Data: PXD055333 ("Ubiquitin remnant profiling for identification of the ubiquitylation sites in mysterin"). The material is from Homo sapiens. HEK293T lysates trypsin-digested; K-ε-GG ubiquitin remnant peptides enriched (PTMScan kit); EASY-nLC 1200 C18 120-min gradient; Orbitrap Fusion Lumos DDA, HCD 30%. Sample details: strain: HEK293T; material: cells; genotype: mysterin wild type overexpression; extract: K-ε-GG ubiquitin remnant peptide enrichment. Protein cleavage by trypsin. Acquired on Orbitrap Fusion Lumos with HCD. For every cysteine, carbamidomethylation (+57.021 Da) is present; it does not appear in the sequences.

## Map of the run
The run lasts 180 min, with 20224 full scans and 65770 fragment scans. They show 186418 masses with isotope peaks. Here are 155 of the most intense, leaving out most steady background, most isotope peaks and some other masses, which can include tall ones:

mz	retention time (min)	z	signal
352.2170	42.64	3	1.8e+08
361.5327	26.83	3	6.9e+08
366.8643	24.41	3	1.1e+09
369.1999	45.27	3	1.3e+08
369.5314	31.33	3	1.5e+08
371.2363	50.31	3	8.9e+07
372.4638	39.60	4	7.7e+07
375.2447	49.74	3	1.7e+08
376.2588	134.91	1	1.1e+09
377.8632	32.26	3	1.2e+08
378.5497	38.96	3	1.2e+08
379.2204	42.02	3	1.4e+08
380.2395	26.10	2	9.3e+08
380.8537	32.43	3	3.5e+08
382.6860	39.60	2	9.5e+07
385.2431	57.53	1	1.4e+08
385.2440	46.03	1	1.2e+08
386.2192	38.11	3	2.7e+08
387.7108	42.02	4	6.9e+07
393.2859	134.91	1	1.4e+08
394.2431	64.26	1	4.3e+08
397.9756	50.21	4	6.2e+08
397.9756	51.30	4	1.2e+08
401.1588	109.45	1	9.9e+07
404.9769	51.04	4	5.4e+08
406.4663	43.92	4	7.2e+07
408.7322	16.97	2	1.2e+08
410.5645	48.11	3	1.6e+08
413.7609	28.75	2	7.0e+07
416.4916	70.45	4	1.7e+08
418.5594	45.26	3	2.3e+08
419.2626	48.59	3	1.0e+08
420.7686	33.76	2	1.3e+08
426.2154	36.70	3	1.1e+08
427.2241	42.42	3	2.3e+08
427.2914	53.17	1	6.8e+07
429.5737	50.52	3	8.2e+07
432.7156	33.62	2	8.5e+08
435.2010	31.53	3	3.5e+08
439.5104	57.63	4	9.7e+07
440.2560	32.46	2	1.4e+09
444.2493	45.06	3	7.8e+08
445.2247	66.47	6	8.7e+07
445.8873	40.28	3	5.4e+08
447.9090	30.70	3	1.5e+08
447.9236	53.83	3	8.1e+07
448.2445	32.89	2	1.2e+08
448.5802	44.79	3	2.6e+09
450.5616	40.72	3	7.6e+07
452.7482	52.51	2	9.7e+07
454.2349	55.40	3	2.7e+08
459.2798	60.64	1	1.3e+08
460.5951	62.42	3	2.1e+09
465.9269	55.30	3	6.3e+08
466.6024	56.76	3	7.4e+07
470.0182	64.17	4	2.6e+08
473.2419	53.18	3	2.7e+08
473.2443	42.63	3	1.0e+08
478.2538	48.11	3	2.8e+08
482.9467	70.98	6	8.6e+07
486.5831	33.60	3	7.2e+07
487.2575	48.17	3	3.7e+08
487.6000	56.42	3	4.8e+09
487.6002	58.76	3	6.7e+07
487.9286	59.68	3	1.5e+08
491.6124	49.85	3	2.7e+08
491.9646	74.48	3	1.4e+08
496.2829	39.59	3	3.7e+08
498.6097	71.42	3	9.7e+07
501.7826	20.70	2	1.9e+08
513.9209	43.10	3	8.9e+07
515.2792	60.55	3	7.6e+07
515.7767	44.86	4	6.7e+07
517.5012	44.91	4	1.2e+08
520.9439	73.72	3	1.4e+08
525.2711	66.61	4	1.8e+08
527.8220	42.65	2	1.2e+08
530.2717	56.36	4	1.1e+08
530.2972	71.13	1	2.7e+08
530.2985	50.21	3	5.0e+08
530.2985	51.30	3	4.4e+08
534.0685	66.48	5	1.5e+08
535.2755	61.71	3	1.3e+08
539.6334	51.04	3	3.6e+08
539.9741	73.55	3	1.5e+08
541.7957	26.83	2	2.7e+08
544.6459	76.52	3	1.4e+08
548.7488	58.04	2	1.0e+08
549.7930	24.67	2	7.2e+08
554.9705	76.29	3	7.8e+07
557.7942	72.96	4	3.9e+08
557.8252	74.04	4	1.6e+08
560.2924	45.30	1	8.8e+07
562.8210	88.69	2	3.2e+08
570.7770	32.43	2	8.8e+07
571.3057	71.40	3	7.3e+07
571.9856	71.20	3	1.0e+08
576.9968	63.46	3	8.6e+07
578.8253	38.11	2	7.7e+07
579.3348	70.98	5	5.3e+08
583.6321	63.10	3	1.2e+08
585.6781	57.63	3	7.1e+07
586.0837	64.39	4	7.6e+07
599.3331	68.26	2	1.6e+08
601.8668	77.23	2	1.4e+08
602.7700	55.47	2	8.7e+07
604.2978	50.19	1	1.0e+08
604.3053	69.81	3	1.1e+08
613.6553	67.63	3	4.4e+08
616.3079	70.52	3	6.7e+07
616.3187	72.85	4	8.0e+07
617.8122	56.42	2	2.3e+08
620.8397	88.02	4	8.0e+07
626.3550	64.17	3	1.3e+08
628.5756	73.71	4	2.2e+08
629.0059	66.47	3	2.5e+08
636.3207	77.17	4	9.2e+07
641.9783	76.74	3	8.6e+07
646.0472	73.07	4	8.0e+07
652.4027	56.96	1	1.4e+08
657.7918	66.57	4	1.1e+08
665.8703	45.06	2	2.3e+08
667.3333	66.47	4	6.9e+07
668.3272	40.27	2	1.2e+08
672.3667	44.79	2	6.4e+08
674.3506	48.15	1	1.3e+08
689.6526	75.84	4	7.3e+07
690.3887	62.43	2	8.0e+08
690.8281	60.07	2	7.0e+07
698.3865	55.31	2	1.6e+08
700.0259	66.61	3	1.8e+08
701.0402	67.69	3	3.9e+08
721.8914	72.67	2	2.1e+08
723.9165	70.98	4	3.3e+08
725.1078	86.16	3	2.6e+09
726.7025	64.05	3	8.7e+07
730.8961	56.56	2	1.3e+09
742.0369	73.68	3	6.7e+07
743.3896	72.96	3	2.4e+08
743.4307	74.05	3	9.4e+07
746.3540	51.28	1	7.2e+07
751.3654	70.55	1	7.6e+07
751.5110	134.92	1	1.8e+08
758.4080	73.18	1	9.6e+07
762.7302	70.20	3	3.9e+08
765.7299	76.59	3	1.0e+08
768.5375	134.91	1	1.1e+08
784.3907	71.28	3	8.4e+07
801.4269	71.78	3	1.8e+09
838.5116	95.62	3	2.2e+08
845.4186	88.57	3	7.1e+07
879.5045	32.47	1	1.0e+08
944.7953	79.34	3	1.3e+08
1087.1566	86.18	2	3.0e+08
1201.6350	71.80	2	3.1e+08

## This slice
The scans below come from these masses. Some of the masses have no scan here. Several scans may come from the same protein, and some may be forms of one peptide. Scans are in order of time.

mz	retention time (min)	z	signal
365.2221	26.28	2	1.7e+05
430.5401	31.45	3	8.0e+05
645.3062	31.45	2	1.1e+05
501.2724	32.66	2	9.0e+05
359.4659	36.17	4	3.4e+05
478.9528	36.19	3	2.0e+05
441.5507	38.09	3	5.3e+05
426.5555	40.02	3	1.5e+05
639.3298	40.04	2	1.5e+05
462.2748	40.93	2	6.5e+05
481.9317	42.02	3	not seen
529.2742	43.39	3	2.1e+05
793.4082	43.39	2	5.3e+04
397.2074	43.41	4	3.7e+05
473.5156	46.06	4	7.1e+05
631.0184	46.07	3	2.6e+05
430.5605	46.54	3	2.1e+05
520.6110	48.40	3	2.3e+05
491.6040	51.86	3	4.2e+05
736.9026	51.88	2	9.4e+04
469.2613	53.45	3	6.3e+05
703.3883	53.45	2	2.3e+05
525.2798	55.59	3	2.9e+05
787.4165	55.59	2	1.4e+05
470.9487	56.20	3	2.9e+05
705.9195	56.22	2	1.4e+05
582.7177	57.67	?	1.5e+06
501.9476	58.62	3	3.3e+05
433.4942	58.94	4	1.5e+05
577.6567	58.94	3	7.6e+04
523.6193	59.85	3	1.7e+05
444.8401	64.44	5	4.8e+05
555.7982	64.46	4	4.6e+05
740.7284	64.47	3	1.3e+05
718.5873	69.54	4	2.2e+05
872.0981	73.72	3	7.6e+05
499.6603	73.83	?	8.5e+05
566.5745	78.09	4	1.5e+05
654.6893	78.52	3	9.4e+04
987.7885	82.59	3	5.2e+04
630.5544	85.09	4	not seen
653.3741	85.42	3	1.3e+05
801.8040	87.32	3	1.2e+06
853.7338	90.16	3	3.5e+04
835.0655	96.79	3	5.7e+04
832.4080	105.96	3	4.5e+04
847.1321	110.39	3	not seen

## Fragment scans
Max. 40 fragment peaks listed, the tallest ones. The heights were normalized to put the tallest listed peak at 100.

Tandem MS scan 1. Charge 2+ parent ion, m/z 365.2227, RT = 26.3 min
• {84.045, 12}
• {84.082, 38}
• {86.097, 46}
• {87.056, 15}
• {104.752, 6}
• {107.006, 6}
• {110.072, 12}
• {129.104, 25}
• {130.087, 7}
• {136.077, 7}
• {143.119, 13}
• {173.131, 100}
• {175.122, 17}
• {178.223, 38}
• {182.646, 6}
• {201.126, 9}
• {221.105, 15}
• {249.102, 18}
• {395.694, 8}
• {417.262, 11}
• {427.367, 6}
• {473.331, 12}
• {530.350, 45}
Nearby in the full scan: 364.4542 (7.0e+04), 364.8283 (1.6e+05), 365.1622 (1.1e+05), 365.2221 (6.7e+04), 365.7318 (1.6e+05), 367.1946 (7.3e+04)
Interpretation: unknown

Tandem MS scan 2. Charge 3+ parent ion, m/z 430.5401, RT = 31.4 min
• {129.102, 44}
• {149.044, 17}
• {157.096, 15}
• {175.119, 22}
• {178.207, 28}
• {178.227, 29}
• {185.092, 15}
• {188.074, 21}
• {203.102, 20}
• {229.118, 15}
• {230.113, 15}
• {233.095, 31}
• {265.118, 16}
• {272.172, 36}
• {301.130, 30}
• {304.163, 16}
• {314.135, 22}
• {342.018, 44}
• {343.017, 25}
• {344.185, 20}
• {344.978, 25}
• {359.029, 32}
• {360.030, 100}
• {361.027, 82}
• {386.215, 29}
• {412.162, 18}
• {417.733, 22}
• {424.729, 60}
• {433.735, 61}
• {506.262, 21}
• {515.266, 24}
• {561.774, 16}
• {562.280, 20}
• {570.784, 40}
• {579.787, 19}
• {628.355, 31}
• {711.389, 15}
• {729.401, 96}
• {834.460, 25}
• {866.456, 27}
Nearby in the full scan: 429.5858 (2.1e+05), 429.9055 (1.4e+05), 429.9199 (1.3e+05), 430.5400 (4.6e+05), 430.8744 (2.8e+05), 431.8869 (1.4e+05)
Interpretation: MEYHTK(+114.04)NPR
Probability correct: 99%
Could also be: none
Fragment matches: 175.119 (y1), 272.172 (y2), 386.215 (y3), 628.355 (y4), 729.401 (y5), 866.456 (y6), 433.735 (y6²⁺), 515.266 (y7²⁺), 579.787 (y8²⁺), 711.389 (y5-H2O), 424.729 (y6-H2O²⁺), 506.262 (y7-H2O²⁺), 570.784 (y8-H2O²⁺), 233.095 (a2), 301.130 (int(YH))

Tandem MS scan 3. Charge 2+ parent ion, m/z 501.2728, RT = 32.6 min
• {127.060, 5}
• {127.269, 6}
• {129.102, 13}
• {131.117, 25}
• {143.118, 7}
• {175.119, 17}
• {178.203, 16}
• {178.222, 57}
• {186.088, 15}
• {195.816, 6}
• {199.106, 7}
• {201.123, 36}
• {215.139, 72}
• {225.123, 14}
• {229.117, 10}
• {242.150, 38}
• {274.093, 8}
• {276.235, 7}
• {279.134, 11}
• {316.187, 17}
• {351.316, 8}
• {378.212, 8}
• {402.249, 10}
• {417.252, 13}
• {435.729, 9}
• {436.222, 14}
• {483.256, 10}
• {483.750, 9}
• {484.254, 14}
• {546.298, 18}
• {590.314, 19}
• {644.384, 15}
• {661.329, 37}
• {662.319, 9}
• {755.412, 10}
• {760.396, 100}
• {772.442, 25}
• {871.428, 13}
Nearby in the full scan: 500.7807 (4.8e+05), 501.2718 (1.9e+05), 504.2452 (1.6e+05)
Interpretation: LQVDEK(+114.04)R
Probability correct: 99%
Could also be: none
Fragment matches: 175.119 (y1), 417.252 (y2), 546.298 (y3), 661.329 (y4), 760.396 (y5), 242.150 (b2), 871.428 (y6-NH3), 435.729 (y6-H2O²⁺), 436.222 (y6-NH3²⁺), 225.123 (b2-NH3)

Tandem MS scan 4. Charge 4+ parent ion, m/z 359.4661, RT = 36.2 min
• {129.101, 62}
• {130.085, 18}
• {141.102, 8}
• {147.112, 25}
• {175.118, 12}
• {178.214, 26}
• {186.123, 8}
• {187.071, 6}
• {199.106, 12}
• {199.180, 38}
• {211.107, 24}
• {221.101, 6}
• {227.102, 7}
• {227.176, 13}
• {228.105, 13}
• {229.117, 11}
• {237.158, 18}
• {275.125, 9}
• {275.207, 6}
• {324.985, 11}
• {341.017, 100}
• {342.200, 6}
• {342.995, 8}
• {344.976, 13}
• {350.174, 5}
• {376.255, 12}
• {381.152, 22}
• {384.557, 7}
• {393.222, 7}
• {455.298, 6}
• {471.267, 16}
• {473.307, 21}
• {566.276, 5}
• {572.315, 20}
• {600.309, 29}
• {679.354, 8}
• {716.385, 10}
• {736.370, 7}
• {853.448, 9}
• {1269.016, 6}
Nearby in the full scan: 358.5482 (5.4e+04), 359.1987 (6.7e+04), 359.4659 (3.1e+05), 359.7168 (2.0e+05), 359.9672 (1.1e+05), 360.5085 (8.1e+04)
Interpretation: LLLK(+114.04)HGADPTKK
Probability correct: 99%
Could also be: none
Fragment matches: 147.112 (y1), 275.207 (y2), 376.255 (y3), 473.307 (y4), 237.158 (y4²⁺), 716.385 (y7), 853.448 (y8), 227.176 (b2), 129.101 (y1-H2O), 130.085 (y1-NH3), 455.298 (y4-H2O), 572.315 (b10-NH3²⁺), 199.180 (a2), 381.152 (int(HGAD))

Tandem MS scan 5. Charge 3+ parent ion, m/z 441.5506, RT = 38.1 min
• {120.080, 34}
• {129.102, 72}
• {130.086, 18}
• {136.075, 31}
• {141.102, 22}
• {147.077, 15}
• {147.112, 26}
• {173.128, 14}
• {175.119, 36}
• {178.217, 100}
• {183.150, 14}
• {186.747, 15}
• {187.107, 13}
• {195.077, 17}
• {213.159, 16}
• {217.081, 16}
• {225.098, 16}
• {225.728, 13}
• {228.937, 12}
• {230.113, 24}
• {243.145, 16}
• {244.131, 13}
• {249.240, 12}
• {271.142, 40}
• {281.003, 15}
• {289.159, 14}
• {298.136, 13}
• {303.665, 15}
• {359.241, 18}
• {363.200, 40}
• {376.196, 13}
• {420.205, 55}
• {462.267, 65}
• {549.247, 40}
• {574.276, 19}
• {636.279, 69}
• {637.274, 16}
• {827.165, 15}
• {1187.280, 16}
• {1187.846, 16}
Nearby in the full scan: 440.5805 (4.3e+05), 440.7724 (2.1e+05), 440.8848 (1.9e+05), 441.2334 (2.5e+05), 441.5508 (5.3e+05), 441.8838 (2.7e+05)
Interpretation: TK(+114.04)TEISEMNR
Probability correct: 99%
Could also be: none
Fragment matches: 175.119 (y1), 289.159 (y2), 420.205 (y3), 549.247 (y4), 636.279 (y5), 574.276 (b4)

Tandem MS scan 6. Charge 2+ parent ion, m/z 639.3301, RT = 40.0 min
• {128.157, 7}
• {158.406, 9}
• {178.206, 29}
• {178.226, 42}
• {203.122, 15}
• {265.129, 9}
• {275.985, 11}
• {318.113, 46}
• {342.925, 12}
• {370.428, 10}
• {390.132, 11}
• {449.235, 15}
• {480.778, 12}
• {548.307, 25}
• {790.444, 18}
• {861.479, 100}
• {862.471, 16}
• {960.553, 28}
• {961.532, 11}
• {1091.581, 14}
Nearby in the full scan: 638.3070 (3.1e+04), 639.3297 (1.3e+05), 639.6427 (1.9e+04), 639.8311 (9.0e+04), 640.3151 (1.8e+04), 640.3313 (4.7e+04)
Interpretation: DAMVAK(+114.04)VNTSK
Probability correct: 99%
Could also be: none
Fragment matches: 449.235 (y4), 548.307 (y5), 790.444 (y6), 861.479 (y7), 960.553 (y8), 480.778 (y8²⁺), 1091.581 (y9), 318.113 (b3)

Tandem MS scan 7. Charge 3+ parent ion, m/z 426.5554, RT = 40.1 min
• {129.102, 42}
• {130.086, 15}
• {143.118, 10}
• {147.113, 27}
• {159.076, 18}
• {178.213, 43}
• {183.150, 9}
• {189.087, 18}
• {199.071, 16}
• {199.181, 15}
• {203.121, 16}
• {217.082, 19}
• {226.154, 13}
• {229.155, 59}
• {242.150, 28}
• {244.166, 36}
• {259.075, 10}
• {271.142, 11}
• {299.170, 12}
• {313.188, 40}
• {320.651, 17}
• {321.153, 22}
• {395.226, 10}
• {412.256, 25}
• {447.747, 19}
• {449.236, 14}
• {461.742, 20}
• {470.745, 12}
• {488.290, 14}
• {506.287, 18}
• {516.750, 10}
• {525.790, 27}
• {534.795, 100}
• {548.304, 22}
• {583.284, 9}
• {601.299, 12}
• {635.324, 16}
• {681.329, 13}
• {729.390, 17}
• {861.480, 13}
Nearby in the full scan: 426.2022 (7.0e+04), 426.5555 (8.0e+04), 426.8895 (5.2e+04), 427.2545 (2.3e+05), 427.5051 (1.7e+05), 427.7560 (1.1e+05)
Same neutral mass as scan 6, at another charge and at about the same time. Recurring here: that scan's y4, y5 and y7.
Interpretation: DAMVAK(+114.04)VNTSK
Probability correct: 90%
Could also be: none
Fragment matches: 147.113 (y1), 449.236 (y4), 548.304 (y5), 861.480 (y7), 129.102 (y1-H2O), 130.086 (y1-NH3), 159.076 (a2)

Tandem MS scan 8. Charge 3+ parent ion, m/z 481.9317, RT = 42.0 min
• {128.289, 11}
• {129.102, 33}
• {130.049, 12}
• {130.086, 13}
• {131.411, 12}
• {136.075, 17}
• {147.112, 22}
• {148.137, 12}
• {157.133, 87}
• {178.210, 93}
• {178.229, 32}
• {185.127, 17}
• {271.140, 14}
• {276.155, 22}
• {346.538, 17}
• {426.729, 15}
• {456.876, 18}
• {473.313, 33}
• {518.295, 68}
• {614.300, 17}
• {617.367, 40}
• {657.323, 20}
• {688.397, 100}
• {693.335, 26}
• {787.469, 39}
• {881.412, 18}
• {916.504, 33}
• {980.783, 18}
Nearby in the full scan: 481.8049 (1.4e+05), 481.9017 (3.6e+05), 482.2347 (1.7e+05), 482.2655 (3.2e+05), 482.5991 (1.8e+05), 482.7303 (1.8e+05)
Interpretation: AINTQEVAVK(+114.04)EK
Probability correct: 99%
Could also be: none
Fragment matches: 147.112 (y1), 276.155 (y2), 518.295 (y3), 617.367 (y4), 688.397 (y5), 787.469 (y6), 916.504 (y7), 185.127 (b2), 657.323 (b6), 129.102 (y1-H2O), 130.086 (y1-NH3), 157.133 (a2)

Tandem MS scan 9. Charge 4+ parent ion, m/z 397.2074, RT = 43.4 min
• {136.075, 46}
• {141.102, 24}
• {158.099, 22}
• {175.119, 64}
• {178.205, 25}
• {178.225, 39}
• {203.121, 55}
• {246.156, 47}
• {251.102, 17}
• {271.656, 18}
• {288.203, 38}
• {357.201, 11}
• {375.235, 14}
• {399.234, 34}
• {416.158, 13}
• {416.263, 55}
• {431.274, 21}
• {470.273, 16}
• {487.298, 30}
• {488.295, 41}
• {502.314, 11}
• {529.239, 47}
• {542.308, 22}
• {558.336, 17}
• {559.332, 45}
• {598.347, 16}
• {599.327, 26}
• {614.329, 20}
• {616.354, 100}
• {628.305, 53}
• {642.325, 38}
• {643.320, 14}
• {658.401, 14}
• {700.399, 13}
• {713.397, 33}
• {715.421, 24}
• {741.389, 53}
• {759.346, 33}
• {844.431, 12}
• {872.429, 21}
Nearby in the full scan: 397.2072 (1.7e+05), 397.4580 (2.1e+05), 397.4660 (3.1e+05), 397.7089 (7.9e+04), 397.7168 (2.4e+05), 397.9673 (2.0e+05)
Interpretation: LDYHK(+114.04)EQAAQLR
Probability correct: 95%
Could also be: none
Fragment matches: 175.119 (y1), 288.203 (y2), 416.263 (y3), 487.298 (y4), 558.336 (y5), 529.239 (b4), 399.234 (y3-NH3), 470.273 (y4-NH3), 416.158 (int(DYH)), 136.075 (imm Y)

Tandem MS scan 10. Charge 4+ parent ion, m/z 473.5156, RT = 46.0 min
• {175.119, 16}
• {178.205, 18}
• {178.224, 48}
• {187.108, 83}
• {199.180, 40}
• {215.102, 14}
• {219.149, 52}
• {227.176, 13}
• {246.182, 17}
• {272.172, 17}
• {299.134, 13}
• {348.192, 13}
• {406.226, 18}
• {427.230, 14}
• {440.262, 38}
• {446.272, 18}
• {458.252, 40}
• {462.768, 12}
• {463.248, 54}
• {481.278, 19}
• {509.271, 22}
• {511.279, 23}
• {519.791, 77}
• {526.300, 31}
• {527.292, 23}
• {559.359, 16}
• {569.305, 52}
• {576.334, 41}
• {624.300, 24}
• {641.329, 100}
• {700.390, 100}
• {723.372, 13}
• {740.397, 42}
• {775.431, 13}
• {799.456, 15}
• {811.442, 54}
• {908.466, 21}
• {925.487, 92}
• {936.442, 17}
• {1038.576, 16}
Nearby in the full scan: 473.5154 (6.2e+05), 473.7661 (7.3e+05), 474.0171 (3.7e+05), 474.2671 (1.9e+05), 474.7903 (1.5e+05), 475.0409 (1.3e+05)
Interpretation: DVKPSNVLINK(+114.04)EGHVK
Probability correct: 99%
Could also be: none
Fragment matches: 246.182 (y2), 440.262 (y4), 569.305 (y5), 811.442 (y6), 406.226 (y6²⁺), 925.487 (y7), 463.248 (y7²⁺), 1038.576 (y8), 519.791 (y8²⁺), 576.334 (y9²⁺), 215.102 (b2), 527.292 (b5), 641.329 (b6), 740.397 (b7), 908.466 (y7-NH3), 511.279 (y8-NH3²⁺), 509.271 (b5-H2O), 624.300 (b6-NH3), 723.372 (b7-NH3), 187.108 (a2), 199.180 (int(LI-CO)), 227.176 (int(LI)), 299.134 (int(PSN)), 427.230 (int(KPSN))

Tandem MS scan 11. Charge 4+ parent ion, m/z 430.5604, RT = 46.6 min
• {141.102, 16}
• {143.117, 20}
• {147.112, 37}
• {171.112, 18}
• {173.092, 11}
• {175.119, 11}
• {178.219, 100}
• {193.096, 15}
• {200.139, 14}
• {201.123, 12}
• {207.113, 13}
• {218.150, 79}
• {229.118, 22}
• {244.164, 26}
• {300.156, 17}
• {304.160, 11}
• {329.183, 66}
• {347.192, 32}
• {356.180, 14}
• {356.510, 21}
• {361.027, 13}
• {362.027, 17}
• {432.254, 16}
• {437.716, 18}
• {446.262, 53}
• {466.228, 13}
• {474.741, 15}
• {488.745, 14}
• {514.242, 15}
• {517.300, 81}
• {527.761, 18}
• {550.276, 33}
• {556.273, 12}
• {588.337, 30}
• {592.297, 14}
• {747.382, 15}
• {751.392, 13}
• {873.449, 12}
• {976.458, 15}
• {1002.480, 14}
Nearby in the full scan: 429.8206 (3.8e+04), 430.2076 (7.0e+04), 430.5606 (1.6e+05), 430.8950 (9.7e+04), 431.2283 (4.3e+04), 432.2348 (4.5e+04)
Interpretation: none found

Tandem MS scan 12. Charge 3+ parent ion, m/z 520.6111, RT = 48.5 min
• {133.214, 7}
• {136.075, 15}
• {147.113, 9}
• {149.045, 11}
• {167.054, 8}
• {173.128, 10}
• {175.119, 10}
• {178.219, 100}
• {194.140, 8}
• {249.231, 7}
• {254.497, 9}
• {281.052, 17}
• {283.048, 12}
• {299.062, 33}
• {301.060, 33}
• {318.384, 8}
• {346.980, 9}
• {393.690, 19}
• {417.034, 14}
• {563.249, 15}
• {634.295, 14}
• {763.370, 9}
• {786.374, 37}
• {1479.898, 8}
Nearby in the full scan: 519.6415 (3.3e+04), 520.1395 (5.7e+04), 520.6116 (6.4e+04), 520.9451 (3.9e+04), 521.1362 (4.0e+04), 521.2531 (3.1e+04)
Interpretation: none found

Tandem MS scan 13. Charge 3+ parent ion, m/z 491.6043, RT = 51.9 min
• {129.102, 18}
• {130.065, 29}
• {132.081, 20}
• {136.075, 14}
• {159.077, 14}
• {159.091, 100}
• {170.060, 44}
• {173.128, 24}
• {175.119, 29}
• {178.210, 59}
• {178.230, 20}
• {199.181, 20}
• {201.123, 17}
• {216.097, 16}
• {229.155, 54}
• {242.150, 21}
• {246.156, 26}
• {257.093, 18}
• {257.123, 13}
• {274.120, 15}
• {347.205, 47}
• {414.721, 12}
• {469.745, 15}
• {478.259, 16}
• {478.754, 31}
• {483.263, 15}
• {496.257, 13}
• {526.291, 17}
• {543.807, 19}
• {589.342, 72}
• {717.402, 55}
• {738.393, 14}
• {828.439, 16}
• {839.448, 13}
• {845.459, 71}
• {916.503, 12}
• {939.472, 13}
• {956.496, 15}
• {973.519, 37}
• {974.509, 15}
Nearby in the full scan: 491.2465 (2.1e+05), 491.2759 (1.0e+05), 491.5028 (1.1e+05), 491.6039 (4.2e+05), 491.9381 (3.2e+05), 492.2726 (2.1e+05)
Interpretation: WSLLQQQK(+114.04)TAR
Probability correct: 99%
Could also be: none
Fragment matches: 175.119 (y1), 246.156 (y2), 347.205 (y3), 589.342 (y4), 717.402 (y5), 845.459 (y6), 973.519 (y7), 543.807 (y8²⁺), 274.120 (b2), 828.439 (y6-NH3), 414.721 (y6-NH3²⁺), 956.496 (y7-NH3), 478.259 (y7-H2O²⁺), 478.754 (y7-NH3²⁺), 738.393 (b6-H2O), 173.128 (int(SL-CO)), 201.123 (int(SL)), 242.150 (int(LQ)), 257.123 (int(QQ)), 159.091 (imm W)

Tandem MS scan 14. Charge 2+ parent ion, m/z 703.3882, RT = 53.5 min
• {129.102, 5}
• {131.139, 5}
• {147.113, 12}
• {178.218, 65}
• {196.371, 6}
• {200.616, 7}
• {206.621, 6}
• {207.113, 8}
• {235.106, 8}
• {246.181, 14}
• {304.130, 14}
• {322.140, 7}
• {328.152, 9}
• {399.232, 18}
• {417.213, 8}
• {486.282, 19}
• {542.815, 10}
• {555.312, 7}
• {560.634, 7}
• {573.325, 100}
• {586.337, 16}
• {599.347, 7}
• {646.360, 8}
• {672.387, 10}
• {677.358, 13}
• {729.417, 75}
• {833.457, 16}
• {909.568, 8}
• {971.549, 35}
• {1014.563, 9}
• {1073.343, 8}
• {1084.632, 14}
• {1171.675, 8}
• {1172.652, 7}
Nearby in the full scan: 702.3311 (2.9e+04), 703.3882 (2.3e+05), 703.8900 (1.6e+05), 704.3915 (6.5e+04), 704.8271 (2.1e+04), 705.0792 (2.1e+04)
Interpretation: FSSLK(+114.04)GVPTEVK
Probability correct: 99%
Could also be: none
Fragment matches: 147.113 (y1), 246.181 (y2), 573.325 (y5), 672.387 (y6), 729.417 (y7), 971.549 (y8), 486.282 (y8²⁺), 1084.632 (y9), 542.815 (y9²⁺), 1171.675 (y10), 586.337 (y10²⁺), 235.106 (b2), 322.140 (b3), 677.358 (b5), 833.457 (b7), 129.102 (y1-H2O), 555.312 (y5-H2O), 304.130 (b3-H2O), 417.213 (b4-H2O), 207.113 (a2), 328.152 (int(PTE)), 399.232 (int(K(+114.04)GV))

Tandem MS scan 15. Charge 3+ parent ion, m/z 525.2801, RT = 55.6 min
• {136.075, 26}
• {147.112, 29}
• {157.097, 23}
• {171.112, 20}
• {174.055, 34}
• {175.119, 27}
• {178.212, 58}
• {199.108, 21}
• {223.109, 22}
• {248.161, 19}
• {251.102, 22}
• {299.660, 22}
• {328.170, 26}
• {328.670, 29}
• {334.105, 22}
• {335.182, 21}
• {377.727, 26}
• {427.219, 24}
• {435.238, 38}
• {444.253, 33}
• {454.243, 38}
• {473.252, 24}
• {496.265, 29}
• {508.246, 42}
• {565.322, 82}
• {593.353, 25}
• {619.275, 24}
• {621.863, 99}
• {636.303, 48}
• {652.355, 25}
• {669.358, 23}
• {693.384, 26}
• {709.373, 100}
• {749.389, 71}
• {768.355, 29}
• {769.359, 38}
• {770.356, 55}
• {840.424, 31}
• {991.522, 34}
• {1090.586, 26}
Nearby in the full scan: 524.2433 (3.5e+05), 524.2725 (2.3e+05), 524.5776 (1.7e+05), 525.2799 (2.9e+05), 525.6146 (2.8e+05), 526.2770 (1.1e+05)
Interpretation: GVPTEVK(+114.04)IQEMTK
Probability correct: 99%
Could also be: none
Fragment matches: 147.112 (y1), 248.161 (y2), 508.246 (y4), 636.303 (y5), 749.389 (y6), 991.522 (y7), 496.265 (y7²⁺), 1090.586 (y8), 709.373 (y11²⁺), 473.252 (y11³⁺), 157.097 (b2), 619.275 (y5-NH3), 427.219 (int(VPTE)), 669.358 (int(PTEVK(+114.04)))

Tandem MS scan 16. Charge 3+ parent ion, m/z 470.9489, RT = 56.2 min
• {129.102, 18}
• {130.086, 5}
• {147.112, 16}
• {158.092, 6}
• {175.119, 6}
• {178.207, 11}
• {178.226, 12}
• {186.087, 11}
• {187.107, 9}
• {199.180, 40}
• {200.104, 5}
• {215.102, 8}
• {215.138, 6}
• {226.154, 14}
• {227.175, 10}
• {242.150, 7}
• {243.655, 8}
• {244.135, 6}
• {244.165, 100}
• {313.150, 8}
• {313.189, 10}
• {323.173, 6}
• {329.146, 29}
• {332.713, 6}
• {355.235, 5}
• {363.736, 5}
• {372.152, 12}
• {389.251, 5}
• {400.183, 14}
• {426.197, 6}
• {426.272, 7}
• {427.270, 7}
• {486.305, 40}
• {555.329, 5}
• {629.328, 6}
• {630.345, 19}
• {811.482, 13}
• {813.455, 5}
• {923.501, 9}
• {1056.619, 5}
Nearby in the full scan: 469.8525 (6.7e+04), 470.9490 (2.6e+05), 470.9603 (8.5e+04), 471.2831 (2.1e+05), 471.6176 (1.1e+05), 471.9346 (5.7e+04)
Interpretation: IIQALK(+114.04)GTIDPK
Probability correct: 99%
Could also be: none
Fragment matches: 147.112 (y1), 244.165 (y2), 630.345 (y6), 1056.619 (y9), 227.175 (b2), 355.235 (b3), 426.272 (b4), 129.102 (y1-H2O), 130.086 (y1-NH3), 226.154 (y2-H2O), 199.180 (a2), 313.189 (int(IQA)), 555.329 (int(QALK(+114.04)))

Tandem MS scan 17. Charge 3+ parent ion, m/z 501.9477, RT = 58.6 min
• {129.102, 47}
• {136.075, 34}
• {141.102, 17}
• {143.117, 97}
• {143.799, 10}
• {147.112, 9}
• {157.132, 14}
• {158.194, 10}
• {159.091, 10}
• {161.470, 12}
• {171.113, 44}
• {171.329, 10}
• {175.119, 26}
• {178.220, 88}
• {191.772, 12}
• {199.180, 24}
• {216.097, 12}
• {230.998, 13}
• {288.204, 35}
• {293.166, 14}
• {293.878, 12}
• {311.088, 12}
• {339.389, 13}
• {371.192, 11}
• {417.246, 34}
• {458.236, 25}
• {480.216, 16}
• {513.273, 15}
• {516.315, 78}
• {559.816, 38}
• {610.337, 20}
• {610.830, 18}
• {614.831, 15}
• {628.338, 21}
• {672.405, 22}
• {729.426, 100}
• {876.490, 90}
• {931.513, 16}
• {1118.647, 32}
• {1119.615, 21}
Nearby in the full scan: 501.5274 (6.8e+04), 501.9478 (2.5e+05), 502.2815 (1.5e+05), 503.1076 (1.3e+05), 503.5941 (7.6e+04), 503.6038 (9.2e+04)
Interpretation: AVSQK(+114.04)FGGVVELR
Probability correct: 99%
Could also be: none
Fragment matches: 175.119 (y1), 288.204 (y2), 417.246 (y3), 516.315 (y4), 672.405 (y6), 729.426 (y7), 876.490 (y8), 559.816 (y9²⁺), 171.113 (b2), 628.338 (b5), 610.337 (b5-H2O), 143.117 (a2), 216.097 (int(SQ)), 458.236 (int(SQK(+114.04)))

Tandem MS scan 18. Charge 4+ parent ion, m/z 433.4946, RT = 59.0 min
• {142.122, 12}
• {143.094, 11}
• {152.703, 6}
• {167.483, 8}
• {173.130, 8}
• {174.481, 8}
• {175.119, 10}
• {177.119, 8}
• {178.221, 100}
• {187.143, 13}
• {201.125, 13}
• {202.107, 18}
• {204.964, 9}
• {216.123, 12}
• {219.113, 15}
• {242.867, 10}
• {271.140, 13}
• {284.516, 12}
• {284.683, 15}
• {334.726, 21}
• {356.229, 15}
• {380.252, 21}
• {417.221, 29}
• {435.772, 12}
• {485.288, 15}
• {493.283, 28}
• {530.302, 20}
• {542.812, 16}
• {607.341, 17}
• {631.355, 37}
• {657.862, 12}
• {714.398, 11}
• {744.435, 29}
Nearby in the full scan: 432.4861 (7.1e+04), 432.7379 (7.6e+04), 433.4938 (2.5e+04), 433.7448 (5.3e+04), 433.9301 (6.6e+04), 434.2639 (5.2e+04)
Interpretation: FGVITEVDIK(+114.04)RPSR
Probability correct: 99%
Could also be: none
Fragment matches: 175.119 (y1), 435.772 (y6²⁺), 493.283 (y7²⁺), 542.812 (y8²⁺), 607.341 (y9²⁺), 657.862 (y10²⁺), 714.398 (y11²⁺)

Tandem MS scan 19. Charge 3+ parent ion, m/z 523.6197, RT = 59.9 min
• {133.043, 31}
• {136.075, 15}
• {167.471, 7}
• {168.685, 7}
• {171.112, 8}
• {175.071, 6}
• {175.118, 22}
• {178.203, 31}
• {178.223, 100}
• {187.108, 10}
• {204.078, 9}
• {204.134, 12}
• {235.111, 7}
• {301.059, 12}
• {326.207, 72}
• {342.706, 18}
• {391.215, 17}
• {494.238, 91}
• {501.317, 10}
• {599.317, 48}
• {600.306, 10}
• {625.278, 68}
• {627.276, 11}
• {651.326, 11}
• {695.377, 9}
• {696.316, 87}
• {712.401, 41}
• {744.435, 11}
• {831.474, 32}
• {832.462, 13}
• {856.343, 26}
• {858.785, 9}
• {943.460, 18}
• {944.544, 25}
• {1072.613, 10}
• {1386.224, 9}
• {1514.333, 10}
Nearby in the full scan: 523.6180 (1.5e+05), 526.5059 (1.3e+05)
Interpretation: VSFYQLSGK(+114.04)QIGK
Probability correct: 75%
Could also be: VSFYQLSGKQIGK(+114.04) (prob. 15%)
These differ only in where the modification sits.
Fragment matches (best match): 204.134 (y2), 744.435 (y6), 831.474 (y7), 944.544 (y8), 1072.613 (y9), 187.108 (b2), 136.075 (imm Y)

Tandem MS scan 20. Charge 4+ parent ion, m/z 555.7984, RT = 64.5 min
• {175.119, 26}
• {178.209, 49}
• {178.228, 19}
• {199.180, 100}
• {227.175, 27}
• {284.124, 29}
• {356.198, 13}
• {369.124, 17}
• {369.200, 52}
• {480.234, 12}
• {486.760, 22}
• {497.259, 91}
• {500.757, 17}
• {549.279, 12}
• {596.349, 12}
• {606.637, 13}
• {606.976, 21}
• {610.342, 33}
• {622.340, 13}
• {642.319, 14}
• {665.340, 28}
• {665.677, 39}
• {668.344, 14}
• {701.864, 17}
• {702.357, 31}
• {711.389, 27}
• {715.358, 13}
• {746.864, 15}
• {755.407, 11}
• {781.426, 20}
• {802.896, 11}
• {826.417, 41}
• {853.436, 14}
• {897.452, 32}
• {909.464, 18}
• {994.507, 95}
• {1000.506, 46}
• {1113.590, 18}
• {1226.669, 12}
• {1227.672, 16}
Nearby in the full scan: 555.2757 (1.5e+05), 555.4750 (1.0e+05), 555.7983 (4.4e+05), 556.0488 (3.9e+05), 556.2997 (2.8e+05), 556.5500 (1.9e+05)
Interpretation: LLFK(+114.04)LHSCLPADTLQGHR
Probability correct: 99%
Could also be: none
Fragment matches: 175.119 (y1), 369.200 (y3), 497.259 (y4), 610.342 (y5), 711.389 (y6), 356.198 (y6²⁺), 826.417 (y7), 897.452 (y8), 994.507 (y9), 802.896 (y14²⁺), 665.340 (y16³⁺), 227.175 (b2), 1113.590 (b8), 1226.669 (b9), 755.407 (b12²⁺), 480.234 (y4-NH3), 199.180 (a2), 284.124 (int(PAD)), 665.677 (y16³⁺ iso1), 1227.672 (b9 iso1)

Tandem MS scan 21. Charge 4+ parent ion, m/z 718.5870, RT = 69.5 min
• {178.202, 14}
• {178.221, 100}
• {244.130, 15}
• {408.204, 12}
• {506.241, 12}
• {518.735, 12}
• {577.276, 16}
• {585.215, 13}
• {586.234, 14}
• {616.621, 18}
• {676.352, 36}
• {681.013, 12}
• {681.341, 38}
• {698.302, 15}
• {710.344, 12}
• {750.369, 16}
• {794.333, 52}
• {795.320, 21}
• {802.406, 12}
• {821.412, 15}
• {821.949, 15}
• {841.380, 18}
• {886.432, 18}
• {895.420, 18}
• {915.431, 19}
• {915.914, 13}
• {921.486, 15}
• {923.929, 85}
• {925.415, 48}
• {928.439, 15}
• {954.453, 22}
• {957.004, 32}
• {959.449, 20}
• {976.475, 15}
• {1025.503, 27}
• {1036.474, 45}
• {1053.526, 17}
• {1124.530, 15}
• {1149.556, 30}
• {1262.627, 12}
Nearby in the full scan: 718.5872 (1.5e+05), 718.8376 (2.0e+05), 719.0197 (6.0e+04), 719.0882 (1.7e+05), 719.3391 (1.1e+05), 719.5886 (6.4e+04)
Interpretation: LGHELMLCAPDDQELLK(+114.04)GCACAQK
Probability correct: 90%
Could also be: none
Fragment matches: 506.241 (y4), 577.276 (y5), 794.333 (y7), 1036.474 (y8), 518.735 (y8²⁺), 1149.556 (y9), 1262.627 (y10), 923.929 (y15²⁺), 959.449 (y16²⁺), 681.341 (b6), 954.453 (b8), 1025.503 (b9), 585.215 (int(PDDQE)), 698.302 (int(PDDQEL))

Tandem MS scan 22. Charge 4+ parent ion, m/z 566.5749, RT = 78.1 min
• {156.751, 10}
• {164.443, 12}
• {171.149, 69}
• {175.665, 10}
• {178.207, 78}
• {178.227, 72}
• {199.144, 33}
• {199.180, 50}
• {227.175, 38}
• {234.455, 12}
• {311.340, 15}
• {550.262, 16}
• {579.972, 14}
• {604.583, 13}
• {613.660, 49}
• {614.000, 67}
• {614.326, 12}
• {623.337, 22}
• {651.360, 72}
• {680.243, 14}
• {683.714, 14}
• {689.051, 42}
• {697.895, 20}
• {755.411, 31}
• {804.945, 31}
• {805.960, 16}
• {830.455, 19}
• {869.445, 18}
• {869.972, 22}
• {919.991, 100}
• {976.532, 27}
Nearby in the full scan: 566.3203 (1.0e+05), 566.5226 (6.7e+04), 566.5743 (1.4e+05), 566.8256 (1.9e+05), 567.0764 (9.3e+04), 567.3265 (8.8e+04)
Interpretation: VVLLTEVDK(+114.04)LTKDAQHALR
Probability correct: 75%
Could also be: VVLLTEVDKLTK(+114.04)DAQHALR (prob. 15%)
These differ only in where the modification sits.
Fragment matches (best match): 697.895 (y11²⁺), 755.411 (y12²⁺), 804.945 (y13²⁺), 919.991 (y15²⁺), 613.660 (y15³⁺), 976.532 (y16²⁺), 651.360 (y16³⁺), 689.051 (y17³⁺), 199.144 (b2), 171.149 (a2), 199.180 (int(LL-CO)), 227.175 (int(LL)), 614.000 (y15³⁺ iso1)

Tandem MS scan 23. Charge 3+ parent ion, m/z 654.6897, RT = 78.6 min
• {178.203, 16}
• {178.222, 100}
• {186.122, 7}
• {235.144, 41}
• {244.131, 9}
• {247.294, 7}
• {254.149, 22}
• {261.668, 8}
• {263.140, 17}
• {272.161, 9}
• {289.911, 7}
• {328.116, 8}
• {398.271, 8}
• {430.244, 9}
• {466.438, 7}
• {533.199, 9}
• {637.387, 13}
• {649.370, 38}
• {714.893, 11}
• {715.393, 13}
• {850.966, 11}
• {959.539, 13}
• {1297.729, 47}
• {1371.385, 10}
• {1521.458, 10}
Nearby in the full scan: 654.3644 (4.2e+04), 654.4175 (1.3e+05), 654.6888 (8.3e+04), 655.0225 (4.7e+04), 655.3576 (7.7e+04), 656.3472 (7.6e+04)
Interpretation: YVASLMPLQK(+114.04)SISPWK
Probability correct: 80%
Could also be: YVASLMPLQKSISPWK(+114.04) (prob. 10%)
These differ only in where the modification sits.
Fragment matches (best match): 430.244 (y3), 959.539 (y7), 1297.729 (y10), 649.370 (y10²⁺), 714.893 (y11²⁺), 263.140 (b2), 235.144 (a2), 254.149 (int(ASL-H2O)), 272.161 (int(ASL)), 715.393 (y11²⁺ iso1)

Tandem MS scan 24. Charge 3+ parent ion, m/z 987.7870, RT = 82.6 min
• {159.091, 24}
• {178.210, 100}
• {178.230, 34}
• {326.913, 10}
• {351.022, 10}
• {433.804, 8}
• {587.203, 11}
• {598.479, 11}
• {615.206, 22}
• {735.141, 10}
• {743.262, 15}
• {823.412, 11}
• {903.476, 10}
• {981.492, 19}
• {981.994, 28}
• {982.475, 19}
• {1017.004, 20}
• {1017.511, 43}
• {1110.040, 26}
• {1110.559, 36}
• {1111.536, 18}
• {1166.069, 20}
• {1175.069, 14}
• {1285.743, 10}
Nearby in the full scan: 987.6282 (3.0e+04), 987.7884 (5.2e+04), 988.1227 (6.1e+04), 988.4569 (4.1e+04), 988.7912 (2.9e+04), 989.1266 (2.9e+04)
Interpretation: (-17.03)-QSDDWQWASASAK(+114.04)SEEEEKLAELAR
Probability correct: 40%
Could also be: (-17.03)-QSDDWQWASASAKSEEEEK(+114.04)LAELAR (prob. 20%); anything else (prob. 40%)
These differ only in where the modification sits.
Fragment matches (best match): 823.412 (y13²⁺), 981.492 (y17²⁺), 1017.004 (y18²⁺), 1110.040 (y19²⁺), 615.206 (b5), 743.262 (b6), 587.203 (a5), 159.091 (imm W), 981.994 (y17²⁺ iso1), 1017.511 (y18²⁺ iso1)

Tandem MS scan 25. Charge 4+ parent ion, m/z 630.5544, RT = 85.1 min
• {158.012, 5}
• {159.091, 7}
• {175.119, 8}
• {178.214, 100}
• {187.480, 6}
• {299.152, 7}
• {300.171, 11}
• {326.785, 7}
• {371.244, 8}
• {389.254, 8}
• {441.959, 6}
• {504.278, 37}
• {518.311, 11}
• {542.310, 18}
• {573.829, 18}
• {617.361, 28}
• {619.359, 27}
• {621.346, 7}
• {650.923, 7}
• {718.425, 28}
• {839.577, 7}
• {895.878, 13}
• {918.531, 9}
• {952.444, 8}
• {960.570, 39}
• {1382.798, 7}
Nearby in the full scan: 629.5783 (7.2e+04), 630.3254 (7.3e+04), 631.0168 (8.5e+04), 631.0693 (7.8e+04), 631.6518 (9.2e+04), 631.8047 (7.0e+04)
Interpretation: GCACAQK(+114.04)QLHFMDQLLDTIR
Probability correct: 60%
Could also be: anything else (prob. 40%)
Fragment matches: 175.119 (y1), 389.254 (y3), 504.278 (y4), 617.361 (y5), 371.244 (y3-H2O), 621.346 (int(K(+114.04)QLH))

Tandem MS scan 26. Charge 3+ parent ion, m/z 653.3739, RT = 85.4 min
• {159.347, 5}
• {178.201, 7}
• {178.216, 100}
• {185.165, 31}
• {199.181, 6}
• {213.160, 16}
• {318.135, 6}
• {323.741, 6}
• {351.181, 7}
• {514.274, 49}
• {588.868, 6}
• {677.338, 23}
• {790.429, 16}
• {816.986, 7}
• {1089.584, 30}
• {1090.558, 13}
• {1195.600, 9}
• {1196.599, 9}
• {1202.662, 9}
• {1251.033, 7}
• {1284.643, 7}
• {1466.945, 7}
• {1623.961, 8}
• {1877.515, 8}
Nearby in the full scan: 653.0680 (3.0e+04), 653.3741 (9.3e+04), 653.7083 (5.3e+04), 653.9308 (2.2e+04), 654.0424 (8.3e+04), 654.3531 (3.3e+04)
Interpretation: VLITTDLLGK(+114.04)LYPQNR
Probability correct: 90%
Could also be: none
Fragment matches: 514.274 (y4), 677.338 (y5), 790.429 (y6), 1089.584 (y8), 1202.662 (y9), 213.160 (b2), 185.165 (a2)

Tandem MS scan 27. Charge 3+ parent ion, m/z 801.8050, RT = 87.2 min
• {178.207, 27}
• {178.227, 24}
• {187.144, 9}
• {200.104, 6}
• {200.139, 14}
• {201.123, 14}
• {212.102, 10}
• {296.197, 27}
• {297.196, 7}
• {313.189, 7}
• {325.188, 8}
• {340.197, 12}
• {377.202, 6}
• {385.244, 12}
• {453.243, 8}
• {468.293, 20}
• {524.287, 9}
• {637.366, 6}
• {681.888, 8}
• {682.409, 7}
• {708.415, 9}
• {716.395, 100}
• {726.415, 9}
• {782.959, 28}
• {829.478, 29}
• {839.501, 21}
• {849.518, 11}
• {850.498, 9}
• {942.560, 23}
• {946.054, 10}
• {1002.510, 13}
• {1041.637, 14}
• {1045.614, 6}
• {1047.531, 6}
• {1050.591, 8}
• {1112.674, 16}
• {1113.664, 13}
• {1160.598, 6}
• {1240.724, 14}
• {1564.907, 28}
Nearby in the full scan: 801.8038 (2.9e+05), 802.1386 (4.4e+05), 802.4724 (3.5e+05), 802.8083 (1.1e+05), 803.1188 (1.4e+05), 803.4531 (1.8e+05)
Interpretation: no confident match

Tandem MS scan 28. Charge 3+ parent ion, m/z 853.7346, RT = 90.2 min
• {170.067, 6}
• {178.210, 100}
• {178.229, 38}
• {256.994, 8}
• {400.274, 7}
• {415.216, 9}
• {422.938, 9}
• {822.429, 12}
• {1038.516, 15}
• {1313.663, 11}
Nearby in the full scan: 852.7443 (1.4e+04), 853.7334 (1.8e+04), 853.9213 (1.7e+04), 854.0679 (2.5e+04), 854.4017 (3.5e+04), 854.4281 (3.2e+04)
Interpretation: DCGAILENMK(+114.04)QFSEAAQLYEK
Probability correct: 60%
Could also be: anything else (prob. 40%)
Fragment matches: 822.429 (y7), 1038.516 (y9), 1313.663 (y11)

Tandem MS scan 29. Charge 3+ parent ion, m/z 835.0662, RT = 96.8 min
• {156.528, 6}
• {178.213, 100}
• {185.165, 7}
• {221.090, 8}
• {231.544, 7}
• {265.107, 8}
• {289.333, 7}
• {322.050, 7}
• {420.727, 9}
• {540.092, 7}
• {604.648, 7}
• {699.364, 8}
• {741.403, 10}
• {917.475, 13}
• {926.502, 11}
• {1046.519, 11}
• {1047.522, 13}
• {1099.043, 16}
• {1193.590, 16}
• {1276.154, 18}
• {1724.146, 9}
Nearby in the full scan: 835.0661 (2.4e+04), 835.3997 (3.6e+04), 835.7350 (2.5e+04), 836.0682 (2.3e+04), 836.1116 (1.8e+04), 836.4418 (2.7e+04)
Interpretation: YGSPGNVTK(+114.04)EYFEFSEFFLK
Probability correct: 60%
Could also be: anything else (prob. 40%)
Fragment matches: 917.475 (y7), 1046.519 (y8), 1193.590 (y9), 221.090 (b2), 1047.522 (y8 iso1)

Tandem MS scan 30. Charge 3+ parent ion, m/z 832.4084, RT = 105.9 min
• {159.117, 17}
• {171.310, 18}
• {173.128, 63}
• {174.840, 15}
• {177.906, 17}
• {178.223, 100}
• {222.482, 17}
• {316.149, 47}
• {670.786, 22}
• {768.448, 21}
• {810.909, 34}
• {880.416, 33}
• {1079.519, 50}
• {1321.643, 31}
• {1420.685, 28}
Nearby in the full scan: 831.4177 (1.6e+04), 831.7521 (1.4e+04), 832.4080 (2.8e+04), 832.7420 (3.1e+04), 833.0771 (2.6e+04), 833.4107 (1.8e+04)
Interpretation: SLDMDSIIAEVK(+114.04)AQYEDIANR
Probability correct: 90%
Could also be: none
Fragment matches: 880.416 (y7), 1079.519 (y9), 1321.643 (y10), 810.909 (y13²⁺), 316.149 (b3), 173.128 (a2)

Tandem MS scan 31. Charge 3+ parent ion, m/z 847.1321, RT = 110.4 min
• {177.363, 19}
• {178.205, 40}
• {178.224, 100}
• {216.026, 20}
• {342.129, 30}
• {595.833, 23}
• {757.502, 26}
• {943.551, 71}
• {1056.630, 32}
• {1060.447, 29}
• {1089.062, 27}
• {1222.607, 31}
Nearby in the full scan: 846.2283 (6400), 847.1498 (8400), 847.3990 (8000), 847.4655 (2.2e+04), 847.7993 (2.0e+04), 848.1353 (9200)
Interpretation: VLDK(+114.04)NMTIPEDILGEIAVSIVR
Probability correct: 60%
Could also be: anything else (prob. 40%)
Fragment matches: 757.502 (y7), 943.551 (y9), 1056.630 (y10), 342.129 (int(PED))

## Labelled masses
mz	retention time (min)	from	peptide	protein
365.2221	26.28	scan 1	unknown	-
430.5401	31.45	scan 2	MEYHTK(+114.04)NPR	HIP1
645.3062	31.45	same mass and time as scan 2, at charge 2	MEYHTK(+114.04)NPR	HIP1
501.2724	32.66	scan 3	LQVDEK(+114.04)R	SLC25A17
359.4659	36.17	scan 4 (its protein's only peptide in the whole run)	LLLK(+114.04)HGADPTKK	TNKS (rests on one peptide)
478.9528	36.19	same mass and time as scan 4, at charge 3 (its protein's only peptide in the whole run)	LLLK(+114.04)HGADPTKK	TNKS (rests on one peptide)
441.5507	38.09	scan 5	TK(+114.04)TEISEMNR	KRT8 (or a close relative)
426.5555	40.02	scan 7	DAMVAK(+114.04)VNTSK	AK1
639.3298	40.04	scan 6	DAMVAK(+114.04)VNTSK	AK1
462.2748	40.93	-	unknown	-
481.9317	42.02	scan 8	AINTQEVAVK(+114.04)EK	HIP1
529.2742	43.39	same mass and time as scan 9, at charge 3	LDYHK(+114.04)EQAAQLR	RFC3
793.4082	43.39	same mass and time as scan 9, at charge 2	LDYHK(+114.04)EQAAQLR	RFC3
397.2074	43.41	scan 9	LDYHK(+114.04)EQAAQLR	RFC3
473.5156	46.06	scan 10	DVKPSNVLINK(+114.04)EGHVK	MAP2K3
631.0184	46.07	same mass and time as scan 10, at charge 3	DVKPSNVLINK(+114.04)EGHVK	MAP2K3
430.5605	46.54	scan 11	unknown	-
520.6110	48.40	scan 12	unknown	-
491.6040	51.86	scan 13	WSLLQQQK(+114.04)TAR	KRT8 (or a close relative)
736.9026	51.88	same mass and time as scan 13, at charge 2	WSLLQQQK(+114.04)TAR	KRT8 (or a close relative)
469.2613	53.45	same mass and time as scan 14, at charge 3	FSSLK(+114.04)GVPTEVK	HAUS7
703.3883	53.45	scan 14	FSSLK(+114.04)GVPTEVK	HAUS7
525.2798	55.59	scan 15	GVPTEVK(+114.04)IQEMTK	HAUS7
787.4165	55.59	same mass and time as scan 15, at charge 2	GVPTEVK(+114.04)IQEMTK	HAUS7
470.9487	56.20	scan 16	IIQALK(+114.04)GTIDPK	IPO8
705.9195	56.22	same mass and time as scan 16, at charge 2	IIQALK(+114.04)GTIDPK	IPO8
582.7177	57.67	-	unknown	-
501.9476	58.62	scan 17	AVSQK(+114.04)FGGVVELR	RPIA
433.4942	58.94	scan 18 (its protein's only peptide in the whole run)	FGVITEVDIK(+114.04)RPSR	RBM15 (rests on one peptide)
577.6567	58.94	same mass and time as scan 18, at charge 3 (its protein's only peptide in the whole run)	FGVITEVDIK(+114.04)RPSR	RBM15 (rests on one peptide)
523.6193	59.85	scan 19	VSFYQLSGK(+114.04)QIGK (site uncertain)	IFT122
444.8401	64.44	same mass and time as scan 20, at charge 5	LLFK(+114.04)LHSCLPADTLQGHR	HIP1 (or a close relative)
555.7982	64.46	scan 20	LLFK(+114.04)LHSCLPADTLQGHR	HIP1 (or a close relative)
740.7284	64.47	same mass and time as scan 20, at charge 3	LLFK(+114.04)LHSCLPADTLQGHR	HIP1 (or a close relative)
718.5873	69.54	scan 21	LGHELMLCAPDDQELLK(+114.04)GCACAQK	HAUS7
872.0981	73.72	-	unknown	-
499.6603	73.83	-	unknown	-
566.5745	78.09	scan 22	VVLLTEVDK(+114.04)LTKDAQHALR (site uncertain)	RFC3
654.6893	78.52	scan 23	YVASLMPLQK(+114.04)SISPWK (site uncertain)	DENND6A
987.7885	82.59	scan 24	(-17.03)-QSDDWQWASASAK(+114.04)SEEEEKLAELAR (only a guess)	HAUS7, if the peptide is right
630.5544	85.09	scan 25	GCACAQK(+114.04)QLHFMDQLLDTIR (uncertain)	HAUS7, if the peptide is right
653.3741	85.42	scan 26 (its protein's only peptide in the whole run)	VLITTDLLGK(+114.04)LYPQNR	EIF4A1 (rests on one peptide)
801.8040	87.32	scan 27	unknown	-
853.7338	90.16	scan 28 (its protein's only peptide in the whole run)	DCGAILENMK(+114.04)QFSEAAQLYEK (uncertain)	WDR19, if the peptide is right (rests on one peptide)
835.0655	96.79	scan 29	YGSPGNVTK(+114.04)EYFEFSEFFLK (uncertain)	IPO8, if the peptide is right
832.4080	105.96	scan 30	SLDMDSIIAEVK(+114.04)AQYEDIANR	KRT8 (or a close relative)
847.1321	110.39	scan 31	VLDK(+114.04)NMTIPEDILGEIAVSIVR (uncertain)	MAP2K3, if the peptide is right

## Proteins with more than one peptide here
- Scans 2, 8 and 20: 3 peptides of Huntingtin-interacting protein 1 (HIP1, O00291). These scans cover residues 47-58, 150-158 and 242-259 of its 1037 residues. 1 of the peptides could also come from a close relative.
- Scans 5, 13 and 30: 3 peptides of Keratin, type II cytoskeletal 8 (KRT8, P05787). These scans cover residues 123-133, 253-273 and 303-312 of its 483 residues.
- Scans 9 and 22: 2 peptides of Replication factor C subunit 3 (RFC3, P40938). These scans cover residues 16-27 and 131-149 of its 356 residues.
- Scans 14, 15 and 21: 3 peptides of HAUS augmin-like complex subunit 7 (HAUS7, Q99871). These scans cover residues 84-125 of its 358 residues. Scans 24 and 25 may belong here too.